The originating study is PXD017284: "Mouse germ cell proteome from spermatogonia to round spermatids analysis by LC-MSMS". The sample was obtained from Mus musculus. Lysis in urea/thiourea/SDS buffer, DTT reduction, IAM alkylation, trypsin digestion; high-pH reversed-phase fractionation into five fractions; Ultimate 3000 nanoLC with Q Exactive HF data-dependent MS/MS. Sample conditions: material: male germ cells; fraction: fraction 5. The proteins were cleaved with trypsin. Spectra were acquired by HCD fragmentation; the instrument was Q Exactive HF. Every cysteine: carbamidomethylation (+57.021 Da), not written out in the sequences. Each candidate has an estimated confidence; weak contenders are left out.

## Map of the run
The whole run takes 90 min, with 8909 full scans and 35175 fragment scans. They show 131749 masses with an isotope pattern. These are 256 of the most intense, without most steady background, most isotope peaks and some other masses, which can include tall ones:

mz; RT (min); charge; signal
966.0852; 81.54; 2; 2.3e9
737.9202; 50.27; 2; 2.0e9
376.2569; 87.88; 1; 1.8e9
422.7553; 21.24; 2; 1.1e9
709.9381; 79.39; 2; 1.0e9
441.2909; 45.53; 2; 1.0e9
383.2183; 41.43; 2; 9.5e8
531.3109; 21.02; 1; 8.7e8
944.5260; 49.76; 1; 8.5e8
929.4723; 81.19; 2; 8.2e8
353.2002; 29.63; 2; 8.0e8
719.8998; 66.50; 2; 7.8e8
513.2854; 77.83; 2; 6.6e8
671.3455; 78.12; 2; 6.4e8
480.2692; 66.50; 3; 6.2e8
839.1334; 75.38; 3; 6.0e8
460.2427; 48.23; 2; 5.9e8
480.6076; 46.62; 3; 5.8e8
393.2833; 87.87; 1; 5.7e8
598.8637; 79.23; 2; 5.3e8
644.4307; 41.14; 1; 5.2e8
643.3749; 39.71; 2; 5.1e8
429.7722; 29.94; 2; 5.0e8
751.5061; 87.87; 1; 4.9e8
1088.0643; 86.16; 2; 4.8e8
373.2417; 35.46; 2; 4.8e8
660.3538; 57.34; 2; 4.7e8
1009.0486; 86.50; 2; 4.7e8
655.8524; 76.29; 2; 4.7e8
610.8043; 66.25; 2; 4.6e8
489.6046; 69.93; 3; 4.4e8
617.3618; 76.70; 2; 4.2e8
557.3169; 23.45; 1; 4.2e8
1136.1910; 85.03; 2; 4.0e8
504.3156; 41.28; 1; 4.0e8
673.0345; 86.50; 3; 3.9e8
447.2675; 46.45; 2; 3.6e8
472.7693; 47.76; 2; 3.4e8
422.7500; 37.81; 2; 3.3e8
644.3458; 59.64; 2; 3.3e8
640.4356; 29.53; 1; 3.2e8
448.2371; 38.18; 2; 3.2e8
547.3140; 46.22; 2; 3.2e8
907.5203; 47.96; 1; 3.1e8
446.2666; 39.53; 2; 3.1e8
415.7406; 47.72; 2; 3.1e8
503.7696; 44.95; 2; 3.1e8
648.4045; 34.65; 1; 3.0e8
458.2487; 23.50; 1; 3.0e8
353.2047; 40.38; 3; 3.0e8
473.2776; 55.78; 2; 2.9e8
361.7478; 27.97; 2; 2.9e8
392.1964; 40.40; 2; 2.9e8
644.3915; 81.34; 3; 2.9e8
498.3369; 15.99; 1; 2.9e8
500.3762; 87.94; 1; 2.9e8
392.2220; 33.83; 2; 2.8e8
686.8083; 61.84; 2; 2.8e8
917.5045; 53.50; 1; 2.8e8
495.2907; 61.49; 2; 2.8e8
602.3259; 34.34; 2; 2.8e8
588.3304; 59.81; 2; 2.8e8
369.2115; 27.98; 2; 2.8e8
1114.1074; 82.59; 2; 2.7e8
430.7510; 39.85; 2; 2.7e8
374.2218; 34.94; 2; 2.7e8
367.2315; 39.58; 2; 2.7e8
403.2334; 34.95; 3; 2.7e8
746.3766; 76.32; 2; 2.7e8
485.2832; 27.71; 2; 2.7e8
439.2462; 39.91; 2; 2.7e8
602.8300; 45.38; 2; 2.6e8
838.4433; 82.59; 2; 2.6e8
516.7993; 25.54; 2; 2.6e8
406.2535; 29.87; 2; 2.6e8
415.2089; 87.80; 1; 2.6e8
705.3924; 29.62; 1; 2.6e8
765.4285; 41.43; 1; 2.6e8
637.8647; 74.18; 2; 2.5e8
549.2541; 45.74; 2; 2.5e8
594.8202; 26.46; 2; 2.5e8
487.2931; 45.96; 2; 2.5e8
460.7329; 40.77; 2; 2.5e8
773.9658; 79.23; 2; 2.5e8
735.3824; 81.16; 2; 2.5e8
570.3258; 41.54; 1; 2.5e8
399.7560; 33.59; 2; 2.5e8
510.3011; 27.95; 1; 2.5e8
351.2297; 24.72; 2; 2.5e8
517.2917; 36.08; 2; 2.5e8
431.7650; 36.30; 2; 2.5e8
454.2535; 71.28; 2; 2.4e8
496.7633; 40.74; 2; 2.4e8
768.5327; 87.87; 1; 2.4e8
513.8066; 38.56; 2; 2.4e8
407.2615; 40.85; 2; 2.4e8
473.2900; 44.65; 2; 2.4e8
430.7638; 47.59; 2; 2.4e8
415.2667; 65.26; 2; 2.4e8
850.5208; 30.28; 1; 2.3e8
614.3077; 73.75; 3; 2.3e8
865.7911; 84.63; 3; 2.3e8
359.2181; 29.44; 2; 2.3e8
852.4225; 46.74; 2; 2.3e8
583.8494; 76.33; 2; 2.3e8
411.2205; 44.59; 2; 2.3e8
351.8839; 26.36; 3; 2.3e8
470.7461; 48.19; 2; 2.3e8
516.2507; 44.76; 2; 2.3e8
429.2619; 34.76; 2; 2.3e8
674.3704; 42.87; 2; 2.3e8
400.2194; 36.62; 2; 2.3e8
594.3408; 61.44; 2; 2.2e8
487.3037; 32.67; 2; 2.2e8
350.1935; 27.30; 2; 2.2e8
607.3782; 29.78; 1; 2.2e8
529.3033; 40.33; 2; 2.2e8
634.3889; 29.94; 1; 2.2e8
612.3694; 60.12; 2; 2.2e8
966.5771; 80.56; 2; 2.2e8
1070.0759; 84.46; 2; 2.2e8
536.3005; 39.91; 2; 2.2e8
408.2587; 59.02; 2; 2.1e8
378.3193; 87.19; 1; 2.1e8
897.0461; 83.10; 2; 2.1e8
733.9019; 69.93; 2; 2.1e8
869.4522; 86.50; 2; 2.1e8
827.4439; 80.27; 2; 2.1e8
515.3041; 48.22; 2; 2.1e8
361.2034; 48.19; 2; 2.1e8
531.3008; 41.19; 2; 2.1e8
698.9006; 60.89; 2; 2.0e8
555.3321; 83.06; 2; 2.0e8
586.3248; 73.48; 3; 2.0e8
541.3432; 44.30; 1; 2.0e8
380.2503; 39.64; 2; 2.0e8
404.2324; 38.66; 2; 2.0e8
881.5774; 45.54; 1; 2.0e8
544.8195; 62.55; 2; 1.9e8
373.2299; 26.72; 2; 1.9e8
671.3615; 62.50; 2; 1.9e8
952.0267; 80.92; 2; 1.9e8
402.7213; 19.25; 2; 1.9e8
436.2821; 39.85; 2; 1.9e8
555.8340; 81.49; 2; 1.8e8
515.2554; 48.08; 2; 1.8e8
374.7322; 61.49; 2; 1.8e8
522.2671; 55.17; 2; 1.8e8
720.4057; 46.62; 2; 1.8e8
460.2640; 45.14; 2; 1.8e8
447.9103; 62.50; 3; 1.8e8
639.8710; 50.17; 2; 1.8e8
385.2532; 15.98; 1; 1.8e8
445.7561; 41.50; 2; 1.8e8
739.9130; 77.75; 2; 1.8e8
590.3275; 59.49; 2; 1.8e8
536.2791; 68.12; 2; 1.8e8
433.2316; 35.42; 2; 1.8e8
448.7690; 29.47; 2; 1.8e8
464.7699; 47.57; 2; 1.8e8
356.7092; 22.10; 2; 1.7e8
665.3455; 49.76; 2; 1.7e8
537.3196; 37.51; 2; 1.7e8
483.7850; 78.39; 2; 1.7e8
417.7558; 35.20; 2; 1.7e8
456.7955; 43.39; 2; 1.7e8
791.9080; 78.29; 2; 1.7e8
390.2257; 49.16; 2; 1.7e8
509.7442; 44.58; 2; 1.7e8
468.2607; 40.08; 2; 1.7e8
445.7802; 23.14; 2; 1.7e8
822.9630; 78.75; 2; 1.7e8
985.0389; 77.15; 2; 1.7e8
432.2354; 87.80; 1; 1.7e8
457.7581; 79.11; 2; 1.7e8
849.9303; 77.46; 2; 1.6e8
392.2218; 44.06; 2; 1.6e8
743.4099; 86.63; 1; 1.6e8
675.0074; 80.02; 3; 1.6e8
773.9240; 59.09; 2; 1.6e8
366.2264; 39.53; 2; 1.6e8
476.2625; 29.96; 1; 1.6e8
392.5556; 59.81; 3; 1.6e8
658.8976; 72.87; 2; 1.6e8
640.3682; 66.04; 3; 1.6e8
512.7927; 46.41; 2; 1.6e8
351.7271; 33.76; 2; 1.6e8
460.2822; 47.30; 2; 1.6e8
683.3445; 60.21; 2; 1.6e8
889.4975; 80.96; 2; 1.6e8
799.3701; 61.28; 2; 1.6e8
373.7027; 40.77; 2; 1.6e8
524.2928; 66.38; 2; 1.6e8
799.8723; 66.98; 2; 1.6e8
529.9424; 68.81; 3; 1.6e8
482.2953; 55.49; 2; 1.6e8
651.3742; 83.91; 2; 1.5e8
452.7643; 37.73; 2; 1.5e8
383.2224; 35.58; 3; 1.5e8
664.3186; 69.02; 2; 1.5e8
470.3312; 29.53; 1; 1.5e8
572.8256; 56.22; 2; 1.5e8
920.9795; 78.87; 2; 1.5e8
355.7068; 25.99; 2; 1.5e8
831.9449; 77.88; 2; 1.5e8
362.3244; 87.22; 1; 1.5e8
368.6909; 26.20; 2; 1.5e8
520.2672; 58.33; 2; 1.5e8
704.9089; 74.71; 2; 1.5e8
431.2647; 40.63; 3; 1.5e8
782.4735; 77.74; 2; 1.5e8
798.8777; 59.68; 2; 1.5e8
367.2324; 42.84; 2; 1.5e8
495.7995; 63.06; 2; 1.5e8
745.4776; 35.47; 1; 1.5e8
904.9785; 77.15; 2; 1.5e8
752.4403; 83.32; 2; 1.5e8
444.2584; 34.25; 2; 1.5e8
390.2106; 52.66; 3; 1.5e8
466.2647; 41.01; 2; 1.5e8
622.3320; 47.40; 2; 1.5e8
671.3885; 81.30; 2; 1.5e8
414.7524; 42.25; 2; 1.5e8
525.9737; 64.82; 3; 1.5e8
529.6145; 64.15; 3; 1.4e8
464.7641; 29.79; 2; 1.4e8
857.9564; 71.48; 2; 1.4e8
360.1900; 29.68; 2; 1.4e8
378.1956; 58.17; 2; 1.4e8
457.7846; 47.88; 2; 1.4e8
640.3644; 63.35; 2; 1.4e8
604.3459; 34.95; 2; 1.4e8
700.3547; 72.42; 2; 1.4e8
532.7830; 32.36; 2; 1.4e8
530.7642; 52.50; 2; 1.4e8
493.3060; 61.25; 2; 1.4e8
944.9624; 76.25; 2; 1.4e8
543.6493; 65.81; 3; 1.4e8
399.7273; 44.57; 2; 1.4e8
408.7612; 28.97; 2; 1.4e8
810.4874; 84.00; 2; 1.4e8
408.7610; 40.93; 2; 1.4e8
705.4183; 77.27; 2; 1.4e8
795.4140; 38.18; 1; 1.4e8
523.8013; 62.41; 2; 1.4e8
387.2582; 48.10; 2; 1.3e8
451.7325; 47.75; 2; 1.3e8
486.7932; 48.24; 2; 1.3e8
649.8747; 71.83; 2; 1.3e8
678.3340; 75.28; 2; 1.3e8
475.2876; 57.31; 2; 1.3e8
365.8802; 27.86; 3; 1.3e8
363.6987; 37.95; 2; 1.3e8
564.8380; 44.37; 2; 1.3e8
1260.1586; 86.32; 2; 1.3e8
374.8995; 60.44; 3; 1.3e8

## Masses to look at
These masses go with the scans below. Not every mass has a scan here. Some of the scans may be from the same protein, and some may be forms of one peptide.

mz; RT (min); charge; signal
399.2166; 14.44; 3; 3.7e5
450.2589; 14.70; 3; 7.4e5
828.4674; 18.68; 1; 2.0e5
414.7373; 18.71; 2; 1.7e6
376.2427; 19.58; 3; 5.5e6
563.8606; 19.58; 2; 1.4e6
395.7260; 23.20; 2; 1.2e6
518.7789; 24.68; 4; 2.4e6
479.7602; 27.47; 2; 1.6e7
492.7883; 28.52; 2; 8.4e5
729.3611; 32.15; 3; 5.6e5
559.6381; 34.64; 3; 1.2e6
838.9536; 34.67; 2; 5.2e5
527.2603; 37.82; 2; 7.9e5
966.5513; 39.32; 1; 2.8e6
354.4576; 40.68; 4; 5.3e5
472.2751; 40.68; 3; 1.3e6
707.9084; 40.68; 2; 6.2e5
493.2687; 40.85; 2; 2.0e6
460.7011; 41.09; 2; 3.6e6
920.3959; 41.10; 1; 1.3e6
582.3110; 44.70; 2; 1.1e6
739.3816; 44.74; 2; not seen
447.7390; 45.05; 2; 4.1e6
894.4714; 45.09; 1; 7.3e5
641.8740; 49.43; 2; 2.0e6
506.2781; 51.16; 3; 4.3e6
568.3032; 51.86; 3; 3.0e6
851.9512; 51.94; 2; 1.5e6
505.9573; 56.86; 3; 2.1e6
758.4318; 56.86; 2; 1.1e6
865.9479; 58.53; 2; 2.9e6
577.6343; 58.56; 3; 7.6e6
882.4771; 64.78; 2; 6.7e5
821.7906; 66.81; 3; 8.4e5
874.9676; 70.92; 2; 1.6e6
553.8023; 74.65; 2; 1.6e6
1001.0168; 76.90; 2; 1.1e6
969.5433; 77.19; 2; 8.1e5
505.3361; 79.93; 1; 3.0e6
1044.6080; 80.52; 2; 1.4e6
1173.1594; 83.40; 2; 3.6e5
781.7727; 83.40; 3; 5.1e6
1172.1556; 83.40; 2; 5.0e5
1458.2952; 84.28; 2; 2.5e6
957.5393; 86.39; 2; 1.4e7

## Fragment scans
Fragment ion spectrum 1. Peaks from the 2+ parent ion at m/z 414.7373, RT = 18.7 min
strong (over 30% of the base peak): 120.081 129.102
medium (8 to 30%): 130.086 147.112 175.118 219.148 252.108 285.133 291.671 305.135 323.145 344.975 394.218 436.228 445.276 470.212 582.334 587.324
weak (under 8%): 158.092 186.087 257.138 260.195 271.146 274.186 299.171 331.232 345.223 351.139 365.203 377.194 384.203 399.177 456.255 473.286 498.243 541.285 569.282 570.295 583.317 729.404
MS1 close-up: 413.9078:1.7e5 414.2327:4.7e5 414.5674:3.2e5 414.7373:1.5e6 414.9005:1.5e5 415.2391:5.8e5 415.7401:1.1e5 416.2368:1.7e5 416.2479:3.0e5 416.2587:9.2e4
Ions assigned: y1 +K (147.112) | y2 +L (260.195) | y3 +A (331.232) | y4 +N (445.276) | y5 +H (582.334) | y5 2+ (291.671) | y6 +F (729.404) | y6 2+ (365.203) | b3 +VFH (384.203) | b4 +N (498.243) | b5 +A (569.282) | y1-H2O (129.102) | y1-NH3 (130.086) | a2 (219.148) | a5 (541.285) | int(NA-CO) (158.092) | int(NA) (186.087) | int(HN) (252.108) | int(FH-CO) (257.138) | int(FH) (285.133) | int(NAL) (299.171) | int(HNA) (323.145) | int(FHN) (399.177) | int(HNAL) (436.228) | int(FHNA) (470.212) | F immonium (120.081)
Possible peptides:
  VFHNALK: very strong

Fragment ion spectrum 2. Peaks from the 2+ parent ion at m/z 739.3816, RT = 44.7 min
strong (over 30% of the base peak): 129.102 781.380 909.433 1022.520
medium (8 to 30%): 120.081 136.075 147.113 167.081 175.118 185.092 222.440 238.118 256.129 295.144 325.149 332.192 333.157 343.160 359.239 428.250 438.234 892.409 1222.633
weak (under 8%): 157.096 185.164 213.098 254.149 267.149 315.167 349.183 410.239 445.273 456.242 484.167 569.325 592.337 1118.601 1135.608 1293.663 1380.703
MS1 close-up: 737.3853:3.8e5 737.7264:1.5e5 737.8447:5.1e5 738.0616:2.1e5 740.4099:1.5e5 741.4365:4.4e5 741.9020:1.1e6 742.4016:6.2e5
Ions assigned: y1 +R (175.118) | y7 (781.380) | y8 +Q (909.433) | y9 +L (1022.520) | y10 +L (1135.608) | y11 +S (1222.633) | y12 +A (1293.663) | y13 +S (1380.703) | b2 +PS (185.092) | b3 +A (256.129) | b4 +S (343.160) | b5 +L (456.242) | b6 +L (569.325) | y8-NH3 (892.409) | b2-H2O (167.081) | b3-H2O (238.118) | b4-H2O (325.149) | b5-H2O (438.234) | a2 (157.096) | a4 (315.167) | a5 (428.250) | Y immonium (136.075)
Possible peptides:
  PSASLLQPTASYSR: very strong

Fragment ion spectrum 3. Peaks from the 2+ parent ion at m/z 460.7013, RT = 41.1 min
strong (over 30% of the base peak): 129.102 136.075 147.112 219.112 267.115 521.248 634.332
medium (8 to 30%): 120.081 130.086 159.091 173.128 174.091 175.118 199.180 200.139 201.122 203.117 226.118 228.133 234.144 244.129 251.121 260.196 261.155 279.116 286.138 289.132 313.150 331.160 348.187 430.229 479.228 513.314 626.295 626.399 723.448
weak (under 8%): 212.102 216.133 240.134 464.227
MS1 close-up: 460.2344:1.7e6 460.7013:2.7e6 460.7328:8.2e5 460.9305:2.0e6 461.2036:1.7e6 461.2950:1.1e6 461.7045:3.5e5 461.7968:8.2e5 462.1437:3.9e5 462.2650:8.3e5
Ions assigned: y1 +K (147.112) | y2 +N (261.155) | y3 +S (348.187) | y4 +M (479.228) | y5 +F (626.295) | y1-H2O (129.102) | y1-NH3 (130.086) | y2-NH3 (244.129) | y3-NH3 (331.160) | a2 (267.115) | F immonium (120.081) | Y immonium (136.075)
Possible peptides:
  YMFMSNK: very strong

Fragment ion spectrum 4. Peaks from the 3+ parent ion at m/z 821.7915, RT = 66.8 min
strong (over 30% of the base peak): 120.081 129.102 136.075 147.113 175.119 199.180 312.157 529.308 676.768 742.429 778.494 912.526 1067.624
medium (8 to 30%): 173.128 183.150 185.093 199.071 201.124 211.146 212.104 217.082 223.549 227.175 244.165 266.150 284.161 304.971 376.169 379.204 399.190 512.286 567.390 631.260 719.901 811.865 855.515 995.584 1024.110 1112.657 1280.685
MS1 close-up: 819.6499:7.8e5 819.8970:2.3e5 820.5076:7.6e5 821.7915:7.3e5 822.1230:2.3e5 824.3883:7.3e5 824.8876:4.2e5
Ions assigned: y1 +R (175.119) | y5 (529.308) | y7 +NV (742.429) | y8 +L (855.515) | y9 +G (912.526) | y11 +TV (1112.657) | y20 2+ (995.584) | y21 2+ +G (1024.110) | y22 2+ +S (1067.624) | b2 +ES (217.082) | b13 (1280.685) | y5-NH3 (512.286) | b2-H2O (199.071) | b3-H2O (312.157) | b4-H2O (399.190) | int(SL-CO) (173.128) | int(PL-CO) (183.150) | int(SL) (201.124) | int(PL) (211.146)
Possible peptides:
  ESLSGQAAARPLVATVGLNVPASVR: strong

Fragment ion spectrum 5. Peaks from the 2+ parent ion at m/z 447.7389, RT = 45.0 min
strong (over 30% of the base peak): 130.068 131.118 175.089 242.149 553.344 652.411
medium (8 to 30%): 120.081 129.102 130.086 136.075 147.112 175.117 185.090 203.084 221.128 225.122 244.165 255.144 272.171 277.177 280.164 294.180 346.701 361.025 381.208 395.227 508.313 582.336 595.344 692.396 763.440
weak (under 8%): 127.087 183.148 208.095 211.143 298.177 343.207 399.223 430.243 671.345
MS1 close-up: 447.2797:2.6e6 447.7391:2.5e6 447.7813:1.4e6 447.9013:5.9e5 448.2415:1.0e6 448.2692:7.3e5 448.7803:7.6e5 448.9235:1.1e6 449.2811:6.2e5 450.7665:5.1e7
Ions assigned: y1 +K (147.112) | y2 +F (294.180) | y3 +T (395.227) | y4 +L (508.313) | y5 +S (595.344) | y5 2+ (298.177) | y6 +P (692.396) | y6 2+ (346.701) | y7 +A (763.440) | b2 +MA (203.084) | y1-H2O (129.102) | y1-NH3 (130.086) | a2 (175.089) | int(PSLT) (399.223) | F immonium (120.081)
Possible peptides:
  MAPSLTFK: very strong

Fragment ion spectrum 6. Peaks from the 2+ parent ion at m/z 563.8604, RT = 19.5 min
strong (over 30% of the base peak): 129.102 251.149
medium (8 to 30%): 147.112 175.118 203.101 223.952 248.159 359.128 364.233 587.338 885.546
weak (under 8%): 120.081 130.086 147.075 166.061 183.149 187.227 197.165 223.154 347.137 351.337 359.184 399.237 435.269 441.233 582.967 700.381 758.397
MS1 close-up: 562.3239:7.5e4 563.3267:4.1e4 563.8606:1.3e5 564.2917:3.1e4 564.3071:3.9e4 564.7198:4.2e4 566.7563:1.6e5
Ions assigned: y1 +K (147.112) | y2 +T (248.159) | y5 +PIE (587.338) | y8 +AVK (885.546) | y1-H2O (129.102) | y1-NH3 (130.086) | y7-NH3 2+ (399.237)
Possible peptides:
  KLAVKPIETK: strong

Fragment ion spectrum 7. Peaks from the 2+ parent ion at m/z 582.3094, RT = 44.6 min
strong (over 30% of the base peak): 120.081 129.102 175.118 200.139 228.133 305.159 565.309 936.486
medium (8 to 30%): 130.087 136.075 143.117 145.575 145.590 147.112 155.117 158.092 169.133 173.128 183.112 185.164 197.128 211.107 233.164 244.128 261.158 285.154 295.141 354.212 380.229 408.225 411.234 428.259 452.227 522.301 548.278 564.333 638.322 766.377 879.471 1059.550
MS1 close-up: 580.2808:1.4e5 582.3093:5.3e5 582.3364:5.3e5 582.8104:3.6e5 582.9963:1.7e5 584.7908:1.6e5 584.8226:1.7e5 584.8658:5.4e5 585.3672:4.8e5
Ions assigned: y1 +R (175.118) | y5 (638.322) | y6 +Q (766.377) | y7 +I (879.471) | y8 +G (936.486) | b2 +NL (228.133) | b3 +G (285.154) | y1-NH3 (158.092) | b2-NH3 (211.107) | b4-H2O (380.229) | a2 (200.139) | F immonium (120.081)
Possible peptides:
  NLGIQSQFTR: very strong

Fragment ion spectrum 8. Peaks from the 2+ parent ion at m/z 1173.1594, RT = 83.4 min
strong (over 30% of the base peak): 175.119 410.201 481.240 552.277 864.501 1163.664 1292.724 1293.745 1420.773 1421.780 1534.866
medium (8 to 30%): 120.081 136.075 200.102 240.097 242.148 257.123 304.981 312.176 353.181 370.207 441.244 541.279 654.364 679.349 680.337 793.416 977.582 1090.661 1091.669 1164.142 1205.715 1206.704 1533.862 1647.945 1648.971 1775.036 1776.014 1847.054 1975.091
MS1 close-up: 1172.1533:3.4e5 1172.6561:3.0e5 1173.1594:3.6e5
Ions assigned: y1 +R (175.119) | y2 +H (312.176) | y4 +TQ (541.279) | y5 +L (654.364) | y7 +PI (864.501) | y8 +L (977.582) | y9 +L (1090.661) | y11 +SD (1292.724) | y12 +Q (1420.773) | y13 +L (1533.862) | b2 +QQ (257.123) | b3 +L (370.207) | b2-NH3 (240.097) | b3-NH3 (353.181) | b4-NH3 (410.201) | b5-NH3 (481.240) | b6-NH3 (552.277) | b7-H2O (679.349) | b7-NH3 (680.337) | b8-NH3 (793.416) | int(AQ) (200.102) | int(QL) (242.148) | y9 iso1 (1091.669) | y12 iso1 (1421.780) | y13 iso1 (1534.866)
Possible peptides:
  QQLGAAQILQSDLLPILTQHR via the M+2 peak: weak
  QQLGAAQILQ(deam)SDLLPILTQHR via the M+1 peak: very weak
A deamidated peptide is hard to tell from a heavier isotope of the unmodified one.

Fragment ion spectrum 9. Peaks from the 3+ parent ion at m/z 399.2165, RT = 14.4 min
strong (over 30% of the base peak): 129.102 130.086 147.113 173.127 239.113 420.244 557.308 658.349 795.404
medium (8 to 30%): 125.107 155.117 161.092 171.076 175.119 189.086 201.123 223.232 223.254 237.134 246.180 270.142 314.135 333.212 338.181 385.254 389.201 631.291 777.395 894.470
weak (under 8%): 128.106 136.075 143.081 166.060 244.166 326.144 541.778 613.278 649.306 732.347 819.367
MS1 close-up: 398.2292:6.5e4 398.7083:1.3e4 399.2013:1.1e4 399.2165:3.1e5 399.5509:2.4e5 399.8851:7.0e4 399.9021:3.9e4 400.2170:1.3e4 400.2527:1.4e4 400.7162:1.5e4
Ions assigned: y1 +K (147.113) | y2 +V (246.180) | y3 +S (333.212) | y4 +S (420.244) | y5 +H (557.308) | y6 +T (658.349) | y7 +H (795.404) | y8 +V (894.470) | y10 2+ +ST (541.778) | b2 +LS (201.123) | y1-H2O (129.102) | y1-NH3 (130.086) | y7-H2O (777.395) | y7-H2O 2+ (389.201) | a2 (173.127) | int(ST-CO) (161.092) | int(ST-H2O) (171.076) | int(ST) (189.086) | int(VH) (237.134) | int(HT) (239.113) | int(THS) (326.144) | int(TVH) (338.181)
Possible peptides:
  LSTVHTHSSVK: very strong

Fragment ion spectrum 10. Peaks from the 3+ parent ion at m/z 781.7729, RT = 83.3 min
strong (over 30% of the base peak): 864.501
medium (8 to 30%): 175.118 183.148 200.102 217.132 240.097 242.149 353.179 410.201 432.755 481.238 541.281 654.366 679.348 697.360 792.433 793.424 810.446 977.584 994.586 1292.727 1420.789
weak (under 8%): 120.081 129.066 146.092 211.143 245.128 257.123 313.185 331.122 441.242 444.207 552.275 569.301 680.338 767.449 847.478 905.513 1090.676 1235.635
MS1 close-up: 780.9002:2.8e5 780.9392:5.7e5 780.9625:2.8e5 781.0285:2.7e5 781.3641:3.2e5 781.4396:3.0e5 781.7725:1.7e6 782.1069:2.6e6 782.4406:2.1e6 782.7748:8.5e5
Ions assigned: y1 +R (175.118) | y4 +TQH (541.281) | y5 +L (654.366) | y6 +I (767.449) | y7 +P (864.501) | y7 2+ (432.755) | y8 +L (977.584) | y9 +L (1090.676) | y11 +SD (1292.727) | y12 +Q (1420.789) | b2 +QQ (257.123) | b6 (569.301) | b7 +Q (697.360) | b8 +I (810.446) | y7-NH3 (847.478) | b2-NH3 (240.097) | b3-NH3 (353.179) | b4-NH3 (410.201) | b5-NH3 (481.238) | b6-NH3 (552.275) | b7-H2O (679.348) | b7-NH3 (680.338) | b8-H2O (792.433) | b8-NH3 (793.424) | b9-H2O (905.513) | b12-H2O (1235.635) | int(GA) (129.066) | int(LP-CO) (183.148) | int(AQ) (200.102) | int(LP) (211.143) | int(QL) (242.149) | int(AQI) (313.185) | int(QSD) (331.122) | int(LQSD) (444.207)
Possible peptides:
  QQLGAAQILQSDLLPILTQHR: very strong

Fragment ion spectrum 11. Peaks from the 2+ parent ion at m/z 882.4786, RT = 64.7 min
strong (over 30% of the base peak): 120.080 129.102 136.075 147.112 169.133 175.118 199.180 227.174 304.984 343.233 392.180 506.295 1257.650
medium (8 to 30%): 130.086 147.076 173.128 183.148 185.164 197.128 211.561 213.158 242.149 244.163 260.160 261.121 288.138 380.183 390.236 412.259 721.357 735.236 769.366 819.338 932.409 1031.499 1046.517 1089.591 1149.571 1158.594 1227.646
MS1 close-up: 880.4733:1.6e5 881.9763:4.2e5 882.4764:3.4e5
Ions assigned: y1 +K (147.112) | y3 +PV (343.233) | y4 +Y (506.295) | y9 (1089.591) | b2 +IL (227.174) | b3 +Y (390.236) | b9 (1158.594) | b10 +V (1257.650) | y1-H2O (129.102) | y1-NH3 (130.086) | a2 (199.180) | int(PV-CO) (169.133) | int(LV-CO) (185.164) | int(PV) (197.128) | int(LV) (213.158) | int(QL) (242.149) | int(YP) (261.121) | F immonium (120.080) | Y immonium (136.075)
Possible peptides:
  ILYFHENQLVYPVK via the M+1 peak: very strong

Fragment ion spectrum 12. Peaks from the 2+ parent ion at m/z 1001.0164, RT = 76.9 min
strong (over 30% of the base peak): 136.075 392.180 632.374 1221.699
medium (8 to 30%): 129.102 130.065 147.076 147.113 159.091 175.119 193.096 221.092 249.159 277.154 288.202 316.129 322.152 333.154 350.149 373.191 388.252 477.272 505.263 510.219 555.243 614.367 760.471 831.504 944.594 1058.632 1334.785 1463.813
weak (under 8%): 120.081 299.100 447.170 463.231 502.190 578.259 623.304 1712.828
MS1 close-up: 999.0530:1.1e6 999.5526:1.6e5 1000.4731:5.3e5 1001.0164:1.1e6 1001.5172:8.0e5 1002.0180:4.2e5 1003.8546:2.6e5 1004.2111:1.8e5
Ions assigned: y1 +K (147.113) | y4 +GAL (388.252) | y6 +PF (632.374) | y7 +K (760.471) | y8 +A (831.504) | y9 +L (944.594) | y10 +N (1058.632) | y11 +Y (1221.699) | y12 +I (1334.785) | y13 +E (1463.813) | b2 +GY (221.092) | y1-H2O (129.102) | a2 (193.096) | int(STEE) (447.170) | F immonium (120.081) | Y immonium (136.075)
Possible peptides:
  GYSTEEIYNLAKPFGALK: very strong

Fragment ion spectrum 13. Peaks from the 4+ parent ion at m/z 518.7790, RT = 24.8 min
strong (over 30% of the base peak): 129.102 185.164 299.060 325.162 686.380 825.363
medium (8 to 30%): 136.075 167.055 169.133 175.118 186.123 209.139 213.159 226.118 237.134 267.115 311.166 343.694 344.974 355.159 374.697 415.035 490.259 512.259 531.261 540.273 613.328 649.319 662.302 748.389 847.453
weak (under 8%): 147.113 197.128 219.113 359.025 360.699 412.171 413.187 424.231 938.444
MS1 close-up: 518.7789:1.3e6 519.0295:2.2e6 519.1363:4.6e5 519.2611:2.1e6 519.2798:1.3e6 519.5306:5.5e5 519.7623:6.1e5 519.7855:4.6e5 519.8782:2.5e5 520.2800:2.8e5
Ions assigned: -
Possible peptides: unassigned

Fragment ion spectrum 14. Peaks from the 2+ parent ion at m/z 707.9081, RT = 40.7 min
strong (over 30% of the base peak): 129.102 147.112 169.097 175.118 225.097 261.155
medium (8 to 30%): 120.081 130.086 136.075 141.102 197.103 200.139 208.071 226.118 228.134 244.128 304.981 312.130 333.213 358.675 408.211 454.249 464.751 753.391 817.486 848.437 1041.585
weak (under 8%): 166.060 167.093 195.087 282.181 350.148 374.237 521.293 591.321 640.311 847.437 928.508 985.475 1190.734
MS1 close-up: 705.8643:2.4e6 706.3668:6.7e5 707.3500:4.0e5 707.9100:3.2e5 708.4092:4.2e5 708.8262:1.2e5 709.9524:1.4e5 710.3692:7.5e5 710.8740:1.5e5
Ions assigned: y1 +K (147.112) | y2 +N (261.155) | y3 +I (374.237) | y11 (1190.734) | b2 +SH (225.097) | b3 +S (312.130) | b7 2+ (358.675) | b8 2+ +V (408.211) | b9 +L (928.508) | b9 2+ (464.751) | b10 +L (1041.585) | b10 2+ (521.293) | y1-H2O (129.102) | y1-NH3 (130.086) | y2-NH3 (244.128) | a2 (197.103) | int(IN-CO) (200.139) | int(IN) (228.134)
Possible peptides:
  SHSGPIHVLLINK: very strong

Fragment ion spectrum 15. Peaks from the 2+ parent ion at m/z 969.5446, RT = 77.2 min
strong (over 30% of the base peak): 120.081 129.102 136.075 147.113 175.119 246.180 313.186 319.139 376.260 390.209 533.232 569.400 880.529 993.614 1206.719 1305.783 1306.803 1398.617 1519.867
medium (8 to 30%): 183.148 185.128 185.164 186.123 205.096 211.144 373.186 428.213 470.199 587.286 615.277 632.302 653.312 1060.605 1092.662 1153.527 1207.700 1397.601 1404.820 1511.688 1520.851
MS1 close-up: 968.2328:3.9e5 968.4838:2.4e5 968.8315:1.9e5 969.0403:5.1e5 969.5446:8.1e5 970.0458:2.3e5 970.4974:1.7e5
Ions assigned: y1 +K (147.113) | y2 +V (246.180) | y5 +PLI (569.400) | y8 +SSH (880.529) | y9 +L (993.614) | y10 +V (1092.662) | y11 +N (1206.719) | y12 +V (1305.783) | y14 +DV (1519.867) | b2 +FG (205.096) | b3 +N (319.139) | b5 +VD (533.232) | b6 +V (632.302) | y1-H2O (129.102) | b6-NH3 (615.277) | int(PL-CO) (183.148) | int(PL) (211.144) | int(VVN) (313.186) | int(NVDV) (428.213) | F immonium (120.081)
Possible peptides:
  FGNVDVVNVLSSHPLIVK via the M+1 peak: very strong

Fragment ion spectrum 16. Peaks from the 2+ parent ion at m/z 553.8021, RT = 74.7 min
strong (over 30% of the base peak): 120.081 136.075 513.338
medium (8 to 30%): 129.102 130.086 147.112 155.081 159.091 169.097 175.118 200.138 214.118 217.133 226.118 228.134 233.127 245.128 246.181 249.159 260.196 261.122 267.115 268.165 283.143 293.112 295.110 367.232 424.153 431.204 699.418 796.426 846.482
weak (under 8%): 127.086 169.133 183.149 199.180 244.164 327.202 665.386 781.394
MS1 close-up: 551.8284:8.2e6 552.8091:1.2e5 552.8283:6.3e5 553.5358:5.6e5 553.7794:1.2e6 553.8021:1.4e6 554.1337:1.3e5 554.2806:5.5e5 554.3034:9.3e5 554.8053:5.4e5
Ions assigned: y1 +K (147.112) | y2 +V (246.181) | y5 +PAV (513.338) | y6 +W (699.418) | y7 +F (846.482) | b2 +YP (261.122) | y1-H2O (129.102) | y1-NH3 (130.086) | a2 (233.127) | int(PA) (169.097) | int(PF-CO) (217.133) | int(PF) (245.128) | int(PAV) (268.165) | int(PAVV) (367.232) | int(PFW) (431.204) | F immonium (120.081) | Y immonium (136.075) | W immonium (159.091)
Possible peptides:
  YPFWPAVVK: very strong

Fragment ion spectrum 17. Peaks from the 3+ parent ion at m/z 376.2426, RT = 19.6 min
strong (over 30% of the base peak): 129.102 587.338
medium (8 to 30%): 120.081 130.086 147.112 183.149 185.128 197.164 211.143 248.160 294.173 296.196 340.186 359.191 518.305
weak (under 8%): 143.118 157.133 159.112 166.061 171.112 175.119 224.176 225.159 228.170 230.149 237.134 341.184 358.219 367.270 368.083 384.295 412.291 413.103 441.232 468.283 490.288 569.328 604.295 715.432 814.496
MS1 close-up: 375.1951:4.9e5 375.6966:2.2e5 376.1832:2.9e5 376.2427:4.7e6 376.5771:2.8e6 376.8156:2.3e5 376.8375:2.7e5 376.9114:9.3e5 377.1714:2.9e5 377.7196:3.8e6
Same neutral mass as scan 6, in a different charge state and at about the same time. Shared peaks include scan 6's y1, y2 and y5.
Ions assigned: y1 +K (147.112) | y2 +T (248.160) | y4 +IE (490.288) | y5 +P (587.338) | y5 2+ (294.173) | y6 +K (715.432) | y6 2+ (358.219) | y7 +V (814.496) | b4 (412.291) | y1-H2O (129.102) | y1-NH3 (130.086) | y2-H2O (230.149) | y3-H2O (359.191) | y4-NH3 2+ (237.134) | y5-H2O (569.328) | b2-H2O (224.176) | b2-NH3 (225.159) | b3-NH3 (296.196) | a4 (384.295) | int(PIE) (340.186) | int(PIET) (441.232) | int(KPIE) (468.283)
Possible peptides:
  KLAVKPIETK: very strong

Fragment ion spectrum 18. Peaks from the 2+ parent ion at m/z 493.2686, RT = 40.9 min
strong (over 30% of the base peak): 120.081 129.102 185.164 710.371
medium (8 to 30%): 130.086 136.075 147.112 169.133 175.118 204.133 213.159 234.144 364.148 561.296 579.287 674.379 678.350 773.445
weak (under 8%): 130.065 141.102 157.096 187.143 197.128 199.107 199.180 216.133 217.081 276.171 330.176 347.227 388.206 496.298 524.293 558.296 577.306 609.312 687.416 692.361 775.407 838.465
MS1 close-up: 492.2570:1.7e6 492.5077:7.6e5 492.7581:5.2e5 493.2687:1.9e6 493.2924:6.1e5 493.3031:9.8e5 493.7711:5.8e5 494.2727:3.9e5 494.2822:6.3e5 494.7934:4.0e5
Ions assigned: y1 +K (147.112) | y2 +S (234.144) | y3 +L (347.227) | y6 +TDF (710.371) | y7 +K (838.465) | b2 +FK (276.171) | y1-H2O (129.102) | y1-NH3 (130.086) | y2-H2O (216.133) | y6-H2O (692.361) | int(TDF) (364.148) | F immonium (120.081)
Possible peptides:
  FKTDFLSK: very strong

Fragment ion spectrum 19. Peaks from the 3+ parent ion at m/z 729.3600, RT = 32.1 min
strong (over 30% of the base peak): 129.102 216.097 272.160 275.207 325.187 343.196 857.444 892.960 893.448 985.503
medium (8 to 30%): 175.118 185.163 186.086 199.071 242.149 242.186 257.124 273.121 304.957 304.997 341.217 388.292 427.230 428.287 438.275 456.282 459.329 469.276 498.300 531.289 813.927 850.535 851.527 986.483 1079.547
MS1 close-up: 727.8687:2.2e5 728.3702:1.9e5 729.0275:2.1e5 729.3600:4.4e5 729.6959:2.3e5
Ions assigned: y1 +R (175.118) | y15 2+ (813.927) | y16 2+ +S (857.444) | y17 2+ +A (892.960) | y19 2+ +GQ (985.503) | b2 +SQ (216.097) | b3 +G (273.121) | b2-NH3 (199.071) | int(GQA) (257.124) | int(LAS) (272.160) | int(ALAS) (343.196)
Possible peptides:
  SQGQASSCVALASPRPPSQTR via the M+1 peak: strong

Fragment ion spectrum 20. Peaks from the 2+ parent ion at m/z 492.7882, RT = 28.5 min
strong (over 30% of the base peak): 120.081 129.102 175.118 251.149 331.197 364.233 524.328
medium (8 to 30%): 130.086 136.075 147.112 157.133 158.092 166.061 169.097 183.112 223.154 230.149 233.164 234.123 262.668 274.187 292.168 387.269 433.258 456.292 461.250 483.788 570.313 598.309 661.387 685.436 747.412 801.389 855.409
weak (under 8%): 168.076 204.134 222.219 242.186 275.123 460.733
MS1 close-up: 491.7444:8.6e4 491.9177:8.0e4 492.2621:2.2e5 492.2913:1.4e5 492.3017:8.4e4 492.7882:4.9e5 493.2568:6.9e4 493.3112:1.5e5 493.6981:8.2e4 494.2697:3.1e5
Ions assigned: y1 +R (175.118) | y2 +V (274.187) | y3 +L (387.269) | y4 +H (524.328) | y4 2+ (262.668) | y5 +H (661.387) | y5 2+ (331.197) | b4 (461.250) | b5 +H (598.309) | y1-NH3 (158.092) | a2 (183.112) | a4 (433.258) | a5 (570.313) | precursor-H2O 2+ (483.788)
Possible peptides:
  (pyro)-QVIHHLVR: very strong

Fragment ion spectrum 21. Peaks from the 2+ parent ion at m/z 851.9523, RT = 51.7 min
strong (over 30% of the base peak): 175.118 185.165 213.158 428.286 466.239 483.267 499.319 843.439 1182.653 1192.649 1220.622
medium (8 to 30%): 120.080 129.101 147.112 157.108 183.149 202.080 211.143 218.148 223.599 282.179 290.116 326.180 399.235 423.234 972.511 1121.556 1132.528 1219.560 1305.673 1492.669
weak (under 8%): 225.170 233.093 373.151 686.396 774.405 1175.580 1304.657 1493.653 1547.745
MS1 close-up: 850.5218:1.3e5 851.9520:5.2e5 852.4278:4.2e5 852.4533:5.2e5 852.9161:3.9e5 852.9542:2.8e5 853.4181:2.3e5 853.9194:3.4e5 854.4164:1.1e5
Ions assigned: y1 +R (175.118) | y4 +PPN (483.267) | y11 (1304.657) | b3 +RLE (399.235) | b9 (1121.556) | b10 +V (1220.622) | y1-H2O (157.108) | y4-NH3 (466.239) | precursor-NH3 2+ (843.439) | F immonium (120.080)
Possible peptides:
  RLEGNQYLFVPPNR: strong

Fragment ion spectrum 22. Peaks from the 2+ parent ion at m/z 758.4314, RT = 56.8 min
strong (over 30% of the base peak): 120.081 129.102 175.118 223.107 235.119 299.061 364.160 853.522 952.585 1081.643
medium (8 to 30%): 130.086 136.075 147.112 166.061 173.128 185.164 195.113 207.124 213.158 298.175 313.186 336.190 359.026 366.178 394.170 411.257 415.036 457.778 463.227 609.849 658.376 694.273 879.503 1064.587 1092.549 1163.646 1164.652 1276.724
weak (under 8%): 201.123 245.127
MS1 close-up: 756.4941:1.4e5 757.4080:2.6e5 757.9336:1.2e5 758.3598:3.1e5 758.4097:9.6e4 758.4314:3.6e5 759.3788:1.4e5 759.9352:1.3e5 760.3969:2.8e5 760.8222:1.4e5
Ions assigned: y1 +R (175.118) | y7 (853.522) | y8 +V (952.585) | y9 +E (1081.643) | y10 2+ +H (609.849) | y11 2+ +P (658.376) | b2 +SI (201.123) | b3 +P (298.175) | a2 (173.128) | int(PHE) (364.160) | int(HEV) (366.178) | int(PHEV) (463.227)
Possible peptides:
  SIPHEVPQILINR: very strong

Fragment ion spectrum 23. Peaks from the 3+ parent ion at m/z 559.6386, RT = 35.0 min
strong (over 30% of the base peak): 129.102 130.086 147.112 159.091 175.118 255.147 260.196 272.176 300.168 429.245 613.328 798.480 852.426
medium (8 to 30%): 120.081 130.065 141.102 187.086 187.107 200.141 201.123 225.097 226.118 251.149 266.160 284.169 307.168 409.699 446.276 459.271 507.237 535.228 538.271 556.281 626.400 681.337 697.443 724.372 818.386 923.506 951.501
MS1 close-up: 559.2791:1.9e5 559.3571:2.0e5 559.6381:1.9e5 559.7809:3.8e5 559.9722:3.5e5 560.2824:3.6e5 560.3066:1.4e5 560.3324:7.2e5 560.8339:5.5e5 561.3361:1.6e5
Ions assigned: y1 +K (147.112) | y4 +PQG (429.245) | y6 +PS (613.328) | y6 2+ (307.168) | b6 (556.281) | b8 +PA (724.372) | b10 +AG (852.426) | b11 +V (951.501) | y1-H2O (129.102) | y1-NH3 (130.086) | y2-NH3 (187.107) | b6-H2O (538.271) | a11 (923.506) | int(GAP) (226.118)
Possible peptides:
  RGAPSSPAAGVLPSPQGK: strong

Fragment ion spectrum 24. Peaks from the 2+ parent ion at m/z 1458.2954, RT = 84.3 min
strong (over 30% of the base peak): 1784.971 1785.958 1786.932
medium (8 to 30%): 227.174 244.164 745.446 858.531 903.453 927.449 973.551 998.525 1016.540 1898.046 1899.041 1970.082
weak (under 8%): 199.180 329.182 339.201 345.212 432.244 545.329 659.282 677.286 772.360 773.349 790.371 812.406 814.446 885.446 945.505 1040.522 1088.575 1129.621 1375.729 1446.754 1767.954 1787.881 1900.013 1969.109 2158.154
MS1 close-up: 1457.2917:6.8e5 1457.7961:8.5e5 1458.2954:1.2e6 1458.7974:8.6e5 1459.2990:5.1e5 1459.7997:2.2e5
Ions assigned: y2 +PK (244.164) | y3 +T (345.212) | y4 +S (432.244) | y5 +L (545.329) | y7 +SL (745.446) | y8 +I (858.531) | y9 +D (973.551) | y10 +D (1088.575) | y13 +SSL (1375.729) | y14 +A (1446.754) | y17 +PLQ (1784.971) | y18 +I (1898.046) | y19 +A (1969.109) | b2 +IL (227.174) | b9 (945.505) | b10 +A (1016.540) | b11 +I (1129.621) | y17-NH3 (1767.954) | b10-H2O (998.525) | a2 (199.180) | int(LSQ) (329.182) | int(PLQ) (339.201) | y18 iso1 (1899.041)
Possible peptides:
  ILLSQTTGMAIPLQASSLDDISLLSTPK via the M+2 peak: very strong

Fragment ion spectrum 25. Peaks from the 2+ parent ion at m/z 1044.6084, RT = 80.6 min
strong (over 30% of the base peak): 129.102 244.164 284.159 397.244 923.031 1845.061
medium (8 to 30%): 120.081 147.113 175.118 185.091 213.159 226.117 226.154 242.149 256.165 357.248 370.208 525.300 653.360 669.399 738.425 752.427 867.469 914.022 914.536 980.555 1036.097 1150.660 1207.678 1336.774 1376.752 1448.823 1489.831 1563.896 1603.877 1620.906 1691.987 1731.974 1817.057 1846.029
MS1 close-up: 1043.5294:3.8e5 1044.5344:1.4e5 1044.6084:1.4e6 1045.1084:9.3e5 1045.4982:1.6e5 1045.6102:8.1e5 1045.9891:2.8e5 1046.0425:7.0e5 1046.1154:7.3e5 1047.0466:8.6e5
Ions assigned: y1 +K (147.113) | y2 +P (244.164) | y3 +L (357.248) | y14 (1691.987) | b2 +(ac)-AA (185.091) | b3 +V (284.159) | b4 +L (397.244) | b5 +Q (525.300) | b6 +Q (653.360) | b7 +V (752.427) | b10 +LER (1150.660) | b12 +PE (1376.752) | b13 +L (1489.831) | b14 +N (1603.877) | b15 +K (1731.974) | b16 +L (1845.061) | b16 2+ (923.031) | y1-H2O (129.102) | y2-H2O (226.154) | b16-H2O 2+ (914.022) | a3 (256.165) | a16 (1817.057) | precursor-NH3 2+ (1036.097) | int(VL) (213.159) | int(LQ) (242.149) | int(LQQ) (370.208)
Possible peptides:
  (ac)-AAVLQQVLERPELNKLPK: very strong

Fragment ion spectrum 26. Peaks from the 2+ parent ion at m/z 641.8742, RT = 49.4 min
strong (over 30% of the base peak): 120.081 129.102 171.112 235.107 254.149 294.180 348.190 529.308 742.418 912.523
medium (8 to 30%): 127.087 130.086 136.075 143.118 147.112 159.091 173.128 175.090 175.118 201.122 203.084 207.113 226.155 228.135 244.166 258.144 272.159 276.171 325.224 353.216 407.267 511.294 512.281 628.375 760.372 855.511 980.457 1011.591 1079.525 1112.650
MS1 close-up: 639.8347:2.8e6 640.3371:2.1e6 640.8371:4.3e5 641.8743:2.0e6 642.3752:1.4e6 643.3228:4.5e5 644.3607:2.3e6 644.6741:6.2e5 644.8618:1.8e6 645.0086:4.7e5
Against scan 4, this peptide measures about 1180.62 Da lighter. Shared peaks include that scan's y1, y5, y7 and y9.
Ions assigned: y1 +R (175.118) | y5 (529.308) | y6 +V (628.375) | y7 +N (742.418) | y9 +GL (912.523) | y10 +V (1011.591) | b2 +VA (171.112) | b3 +T (272.159) | y5-H2O (511.294) | y5-NH3 (512.281) | b3-H2O (254.149) | b4-H2O (353.216) | a2 (143.118) | a3 (244.166) | int(TV-CO) (173.128) | int(TV) (201.122) | int(LN) (228.135) | int(TVG) (258.144)
Possible peptides:
  VATVGLNVPASVR: very strong

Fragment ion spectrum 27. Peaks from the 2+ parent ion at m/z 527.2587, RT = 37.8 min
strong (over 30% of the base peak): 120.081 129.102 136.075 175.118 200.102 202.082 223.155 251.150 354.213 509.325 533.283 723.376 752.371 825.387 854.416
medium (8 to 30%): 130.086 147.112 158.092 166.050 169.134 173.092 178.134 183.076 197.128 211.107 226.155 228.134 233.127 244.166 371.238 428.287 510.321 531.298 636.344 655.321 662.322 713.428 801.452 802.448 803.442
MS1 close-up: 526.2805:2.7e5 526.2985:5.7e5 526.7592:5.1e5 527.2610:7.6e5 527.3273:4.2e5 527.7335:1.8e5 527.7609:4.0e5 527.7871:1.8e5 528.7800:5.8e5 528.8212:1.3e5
Ions assigned: y1 +R (175.118) | y5 (636.344) | y6 +S (723.376) | y7 +M (854.416) | b2 +AQ (200.102) | y1-NH3 (158.092) | y4-H2O (531.298) | b2-NH3 (183.076) | F immonium (120.081)
Possible peptides:
  AQMSSVFQR: very strong

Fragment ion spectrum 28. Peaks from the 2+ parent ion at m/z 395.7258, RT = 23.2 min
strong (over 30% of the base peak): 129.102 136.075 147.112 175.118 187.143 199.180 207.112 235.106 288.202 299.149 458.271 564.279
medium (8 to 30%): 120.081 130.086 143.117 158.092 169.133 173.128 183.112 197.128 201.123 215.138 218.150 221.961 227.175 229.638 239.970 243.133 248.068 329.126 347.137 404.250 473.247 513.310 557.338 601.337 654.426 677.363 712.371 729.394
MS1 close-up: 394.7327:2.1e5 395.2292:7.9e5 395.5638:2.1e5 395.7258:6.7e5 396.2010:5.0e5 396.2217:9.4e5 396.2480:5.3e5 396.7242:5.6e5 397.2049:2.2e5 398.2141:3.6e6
Ions assigned: y1 +K (147.112) | y2 +A (218.150) | y4 +SV (404.250) | y5 +C (564.279) | y6 +L (677.363) | b2 +LL (227.175) | y1-H2O (129.102) | y1-NH3 (130.086) | y2-NH3 (201.123) | a2 (199.180) | int(CSV-H2O) (329.126) | int(CSV) (347.137)
Possible peptides:
  LLCSVAK: very strong

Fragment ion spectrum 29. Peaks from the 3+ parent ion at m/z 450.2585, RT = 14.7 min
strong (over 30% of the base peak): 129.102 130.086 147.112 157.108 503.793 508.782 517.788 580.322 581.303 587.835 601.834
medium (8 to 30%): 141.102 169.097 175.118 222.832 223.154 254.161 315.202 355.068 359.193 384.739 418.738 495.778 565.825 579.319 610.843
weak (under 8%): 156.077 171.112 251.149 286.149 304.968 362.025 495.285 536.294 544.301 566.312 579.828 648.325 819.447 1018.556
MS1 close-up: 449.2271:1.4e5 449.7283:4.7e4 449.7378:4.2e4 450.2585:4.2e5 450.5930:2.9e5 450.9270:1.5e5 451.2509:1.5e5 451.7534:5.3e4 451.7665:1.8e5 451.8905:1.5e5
Ions assigned: y1 +K (147.112) | y3 +PA (315.202) | y7 2+ (384.739) | b2 +RP (254.161) | b5 +PTE (581.303) | b7 2+ +VR (418.738) | b9 2+ +PT (517.788) | b10 2+ +P (566.312) | b11 2+ +A (601.834) | y1-H2O (129.102) | y1-NH3 (130.086) | y5-H2O (495.285) | y11-H2O 2+ (587.835) | b7-NH3 (819.447) | b9-H2O 2+ (508.782) | int(PA-CO) (141.102) | int(PA) (169.097)
Possible peptides:
  RPPTEVRPTPAK: very strong

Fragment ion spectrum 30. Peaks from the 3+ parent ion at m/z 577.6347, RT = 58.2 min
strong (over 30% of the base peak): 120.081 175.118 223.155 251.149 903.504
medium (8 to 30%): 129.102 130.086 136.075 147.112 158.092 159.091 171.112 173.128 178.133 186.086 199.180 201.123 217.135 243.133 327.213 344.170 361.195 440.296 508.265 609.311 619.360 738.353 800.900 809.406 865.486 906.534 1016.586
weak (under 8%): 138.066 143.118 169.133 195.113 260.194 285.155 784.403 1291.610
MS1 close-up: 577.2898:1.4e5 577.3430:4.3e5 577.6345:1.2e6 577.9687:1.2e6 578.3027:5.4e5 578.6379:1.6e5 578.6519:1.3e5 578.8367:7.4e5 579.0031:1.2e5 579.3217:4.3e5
Ions assigned: y1 +R (175.118) | y2 +W (361.195) | y3 +F (508.265) | y4 +T (609.311) | y5 +E (738.353) | y11 (1291.610) | y14 2+ +GIR (809.406) | b2 +LG (171.112) | b4 +IR (440.296) | b9 (865.486) | y1-NH3 (158.092) | y2-NH3 (344.170) | y14-NH3 2+ (800.900) | a2 (143.118) | int(GIR) (327.213) | F immonium (120.081) | W immonium (159.091)
Possible peptides:
  LGIRPPSSGQETFWR: very strong

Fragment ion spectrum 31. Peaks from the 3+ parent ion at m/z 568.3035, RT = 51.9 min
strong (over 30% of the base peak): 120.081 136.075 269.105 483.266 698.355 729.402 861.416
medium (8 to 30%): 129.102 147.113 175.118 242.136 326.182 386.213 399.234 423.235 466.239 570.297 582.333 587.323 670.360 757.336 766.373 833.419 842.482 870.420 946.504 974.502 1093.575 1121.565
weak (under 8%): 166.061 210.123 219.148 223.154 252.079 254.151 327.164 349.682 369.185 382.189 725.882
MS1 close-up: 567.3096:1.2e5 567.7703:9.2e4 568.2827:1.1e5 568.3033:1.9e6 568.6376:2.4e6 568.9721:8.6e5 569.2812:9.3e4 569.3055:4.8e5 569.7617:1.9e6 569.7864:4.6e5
Same neutral mass as scan 21, at another charge and at about the same time. The peaks in common include that scan's b3, b9, y1 and y4.
Ions assigned: y1 +R (175.118) | y3 +PN (386.213) | y4 +P (483.266) | y4 2+ (242.136) | y5 +V (582.333) | y6 +F (729.402) | y7 +L (842.482) | b3 +RLE (399.234) | b5 +GN (570.297) | b6 +Q (698.355) | b6 2+ (349.682) | b7 +Y (861.416) | b8 +L (974.502) | b9 +F (1121.565) | y3-NH3 (369.185) | y4-NH3 (466.239) | a6 (670.360) | a7 (833.419) | a8 (946.504) | a9 (1093.575) | F immonium (120.081) | Y immonium (136.075)
Possible peptides:
  RLEGNQYLFVPPNR: very strong

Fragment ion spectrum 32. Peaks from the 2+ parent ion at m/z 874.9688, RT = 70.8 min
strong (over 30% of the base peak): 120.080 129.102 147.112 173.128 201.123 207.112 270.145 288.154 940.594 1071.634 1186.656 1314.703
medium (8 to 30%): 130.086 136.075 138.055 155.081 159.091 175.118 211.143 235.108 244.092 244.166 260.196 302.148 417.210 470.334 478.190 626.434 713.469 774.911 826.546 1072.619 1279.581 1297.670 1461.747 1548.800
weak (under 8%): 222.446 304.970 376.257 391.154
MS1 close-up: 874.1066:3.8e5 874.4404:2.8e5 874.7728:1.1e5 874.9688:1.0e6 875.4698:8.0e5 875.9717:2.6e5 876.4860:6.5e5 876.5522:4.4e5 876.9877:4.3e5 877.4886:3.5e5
Ions assigned: y1 +K (147.112) | y2 +L (260.196) | y4 +PL (470.334) | y5 +R (626.434) | y6 +S (713.469) | y7 +L (826.546) | y8 +N (940.594) | y9 +M (1071.634) | y10 +D (1186.656) | y11 +Q (1314.703) | y13 +SF (1548.800) | y13 2+ (774.911) | b2 +SL (201.123) | b3 +S (288.154) | y1-H2O (129.102) | y1-NH3 (130.086) | b3-H2O (270.145) | b4-H2O (417.210) | a2 (173.128) | int(SF-CO) (207.112) | int(PL) (211.143) | int(SF) (235.108) | int(QD) (244.092) | int(SFQD) (478.190) | F immonium (120.080)
Possible peptides:
  SLSFQDMNLSRPLLK: very strong

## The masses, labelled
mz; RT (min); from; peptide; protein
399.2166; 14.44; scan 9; LSTVHTHSSVK; Aimp2
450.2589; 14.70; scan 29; RPPTEVRPTPAK; Nom1
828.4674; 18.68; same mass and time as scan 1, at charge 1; VFHNALK; Nf1
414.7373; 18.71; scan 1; VFHNALK; Nf1
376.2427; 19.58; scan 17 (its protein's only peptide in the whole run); KLAVKPIETK; Psme3ip1 (rests on one peptide)
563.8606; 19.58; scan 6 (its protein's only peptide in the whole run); KLAVKPIETK; Psme3ip1 (rests on one peptide)
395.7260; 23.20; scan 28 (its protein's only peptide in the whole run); LLCSVAK; Zfyve16 (rests on one peptide)
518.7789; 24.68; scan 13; no label; -
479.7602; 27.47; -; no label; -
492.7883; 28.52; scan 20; (pyro)-QVIHHLVR; Timeless
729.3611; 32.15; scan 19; SQGQASSCVALASPRPPSQTR via the M+1 peak; Pwwp3a
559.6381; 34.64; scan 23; RGAPSSPAAGVLPSPQGK; Nup188
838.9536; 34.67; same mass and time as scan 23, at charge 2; RGAPSSPAAGVLPSPQGK; Nup188
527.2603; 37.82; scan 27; AQMSSVFQR; Xpo4
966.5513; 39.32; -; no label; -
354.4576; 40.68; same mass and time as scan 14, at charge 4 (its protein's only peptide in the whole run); SHSGPIHVLLINK; E2f5 (rests on one peptide)
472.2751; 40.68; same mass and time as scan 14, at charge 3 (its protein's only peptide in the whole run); SHSGPIHVLLINK; E2f5 (rests on one peptide)
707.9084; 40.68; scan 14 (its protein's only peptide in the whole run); SHSGPIHVLLINK; E2f5 (rests on one peptide)
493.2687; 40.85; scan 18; FKTDFLSK; Nf1
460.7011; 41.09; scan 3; YMFMSNK; Znf638
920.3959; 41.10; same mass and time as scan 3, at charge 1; YMFMSNK; Znf638
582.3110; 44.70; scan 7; NLGIQSQFTR; Tpr
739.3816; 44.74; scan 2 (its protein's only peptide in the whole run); PSASLLQPTASYSR; Trim37 (rests on one peptide)
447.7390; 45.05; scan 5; MAPSLTFK; Nf1
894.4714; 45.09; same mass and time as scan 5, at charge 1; MAPSLTFK; Nf1
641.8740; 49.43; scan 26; VATVGLNVPASVR; Uqcrfs1
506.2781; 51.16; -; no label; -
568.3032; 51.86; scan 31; RLEGNQYLFVPPNR; Sirt1
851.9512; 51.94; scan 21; RLEGNQYLFVPPNR; Sirt1
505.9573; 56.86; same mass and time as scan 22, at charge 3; SIPHEVPQILINR; Sirt1
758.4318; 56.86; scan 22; SIPHEVPQILINR; Sirt1
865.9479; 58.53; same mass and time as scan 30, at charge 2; LGIRPPSSGQETFWR; Timeless
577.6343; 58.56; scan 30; LGIRPPSSGQETFWR; Timeless
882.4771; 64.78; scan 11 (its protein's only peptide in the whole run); ILYFHENQLVYPVK via the M+1 peak; Gtdc1 (rests on one peptide)
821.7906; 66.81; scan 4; ESLSGQAAARPLVATVGLNVPASVR; Uqcrfs1
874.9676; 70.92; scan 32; SLSFQDMNLSRPLLK; Ddx27
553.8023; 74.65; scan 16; YPFWPAVVK; Pwwp3a
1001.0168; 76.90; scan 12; GYSTEEIYNLAKPFGALK; Znf638
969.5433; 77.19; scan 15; FGNVDVVNVLSSHPLIVK via the M+1 peak; Ankle2
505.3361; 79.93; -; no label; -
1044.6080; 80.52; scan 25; (ac)-AAVLQQVLERPELNKLPK; Tpr
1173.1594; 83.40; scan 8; QQLGAAQILQSDLLPILTQHR via the M+2 peak (uncertain); Timeless
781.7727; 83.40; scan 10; QQLGAAQILQSDLLPILTQHR; Timeless
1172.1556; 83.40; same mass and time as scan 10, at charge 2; QQLGAAQILQSDLLPILTQHR; Timeless
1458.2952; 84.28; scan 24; ILLSQTTGMAIPLQASSLDDISLLSTPK via the M+2 peak; Tpr
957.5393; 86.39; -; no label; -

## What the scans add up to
- Scans 1, 5 and 18: 3 peptides of Neurofibromin (Nf1, Q04690). These scans cover residues 462-469, 1656-1663 and 1741-1747 of its 2841 residues.
- Scans 3 and 12: 2 peptides of Zinc finger protein 638 (Znf638, Q61464). These scans cover residues 913-930 and 1034-1040 of its 1960 residues.
- Scans 4 and 26: 2 peptides of Cytochrome b-c1 complex subunit Rieske, mitochondrial (Uqcrfs1, Q9CR68). These scans cover residues 53-77 of its 274 residues.
- Scans 7, 24 and 25: 3 peptides of Nucleoprotein TPR (Tpr, F6ZDS4). These scans cover residues 76-93, 180-189 and 690-717 of its 2431 residues.
- Scans 8, 10, 20 and 30: 3 peptides of Protein timeless homolog (Timeless, Q9R1X4). These scans cover residues 53-73, 856-863 and 1064-1078 of its 1197 residues.
- Scans 16 and 19: 2 peptides of PWWP domain-containing DNA repair factor 3A (Pwwp3a, Q6DID5). These scans cover residues 239-259 and 394-402 of its 682 residues.
- Scans 21, 22 and 31: 2 peptides of NAD-dependent protein deacetylase sirtuin-1 (Sirt1, Q923E4). These scans cover residues 446-458 and 626-639 of its 737 residues.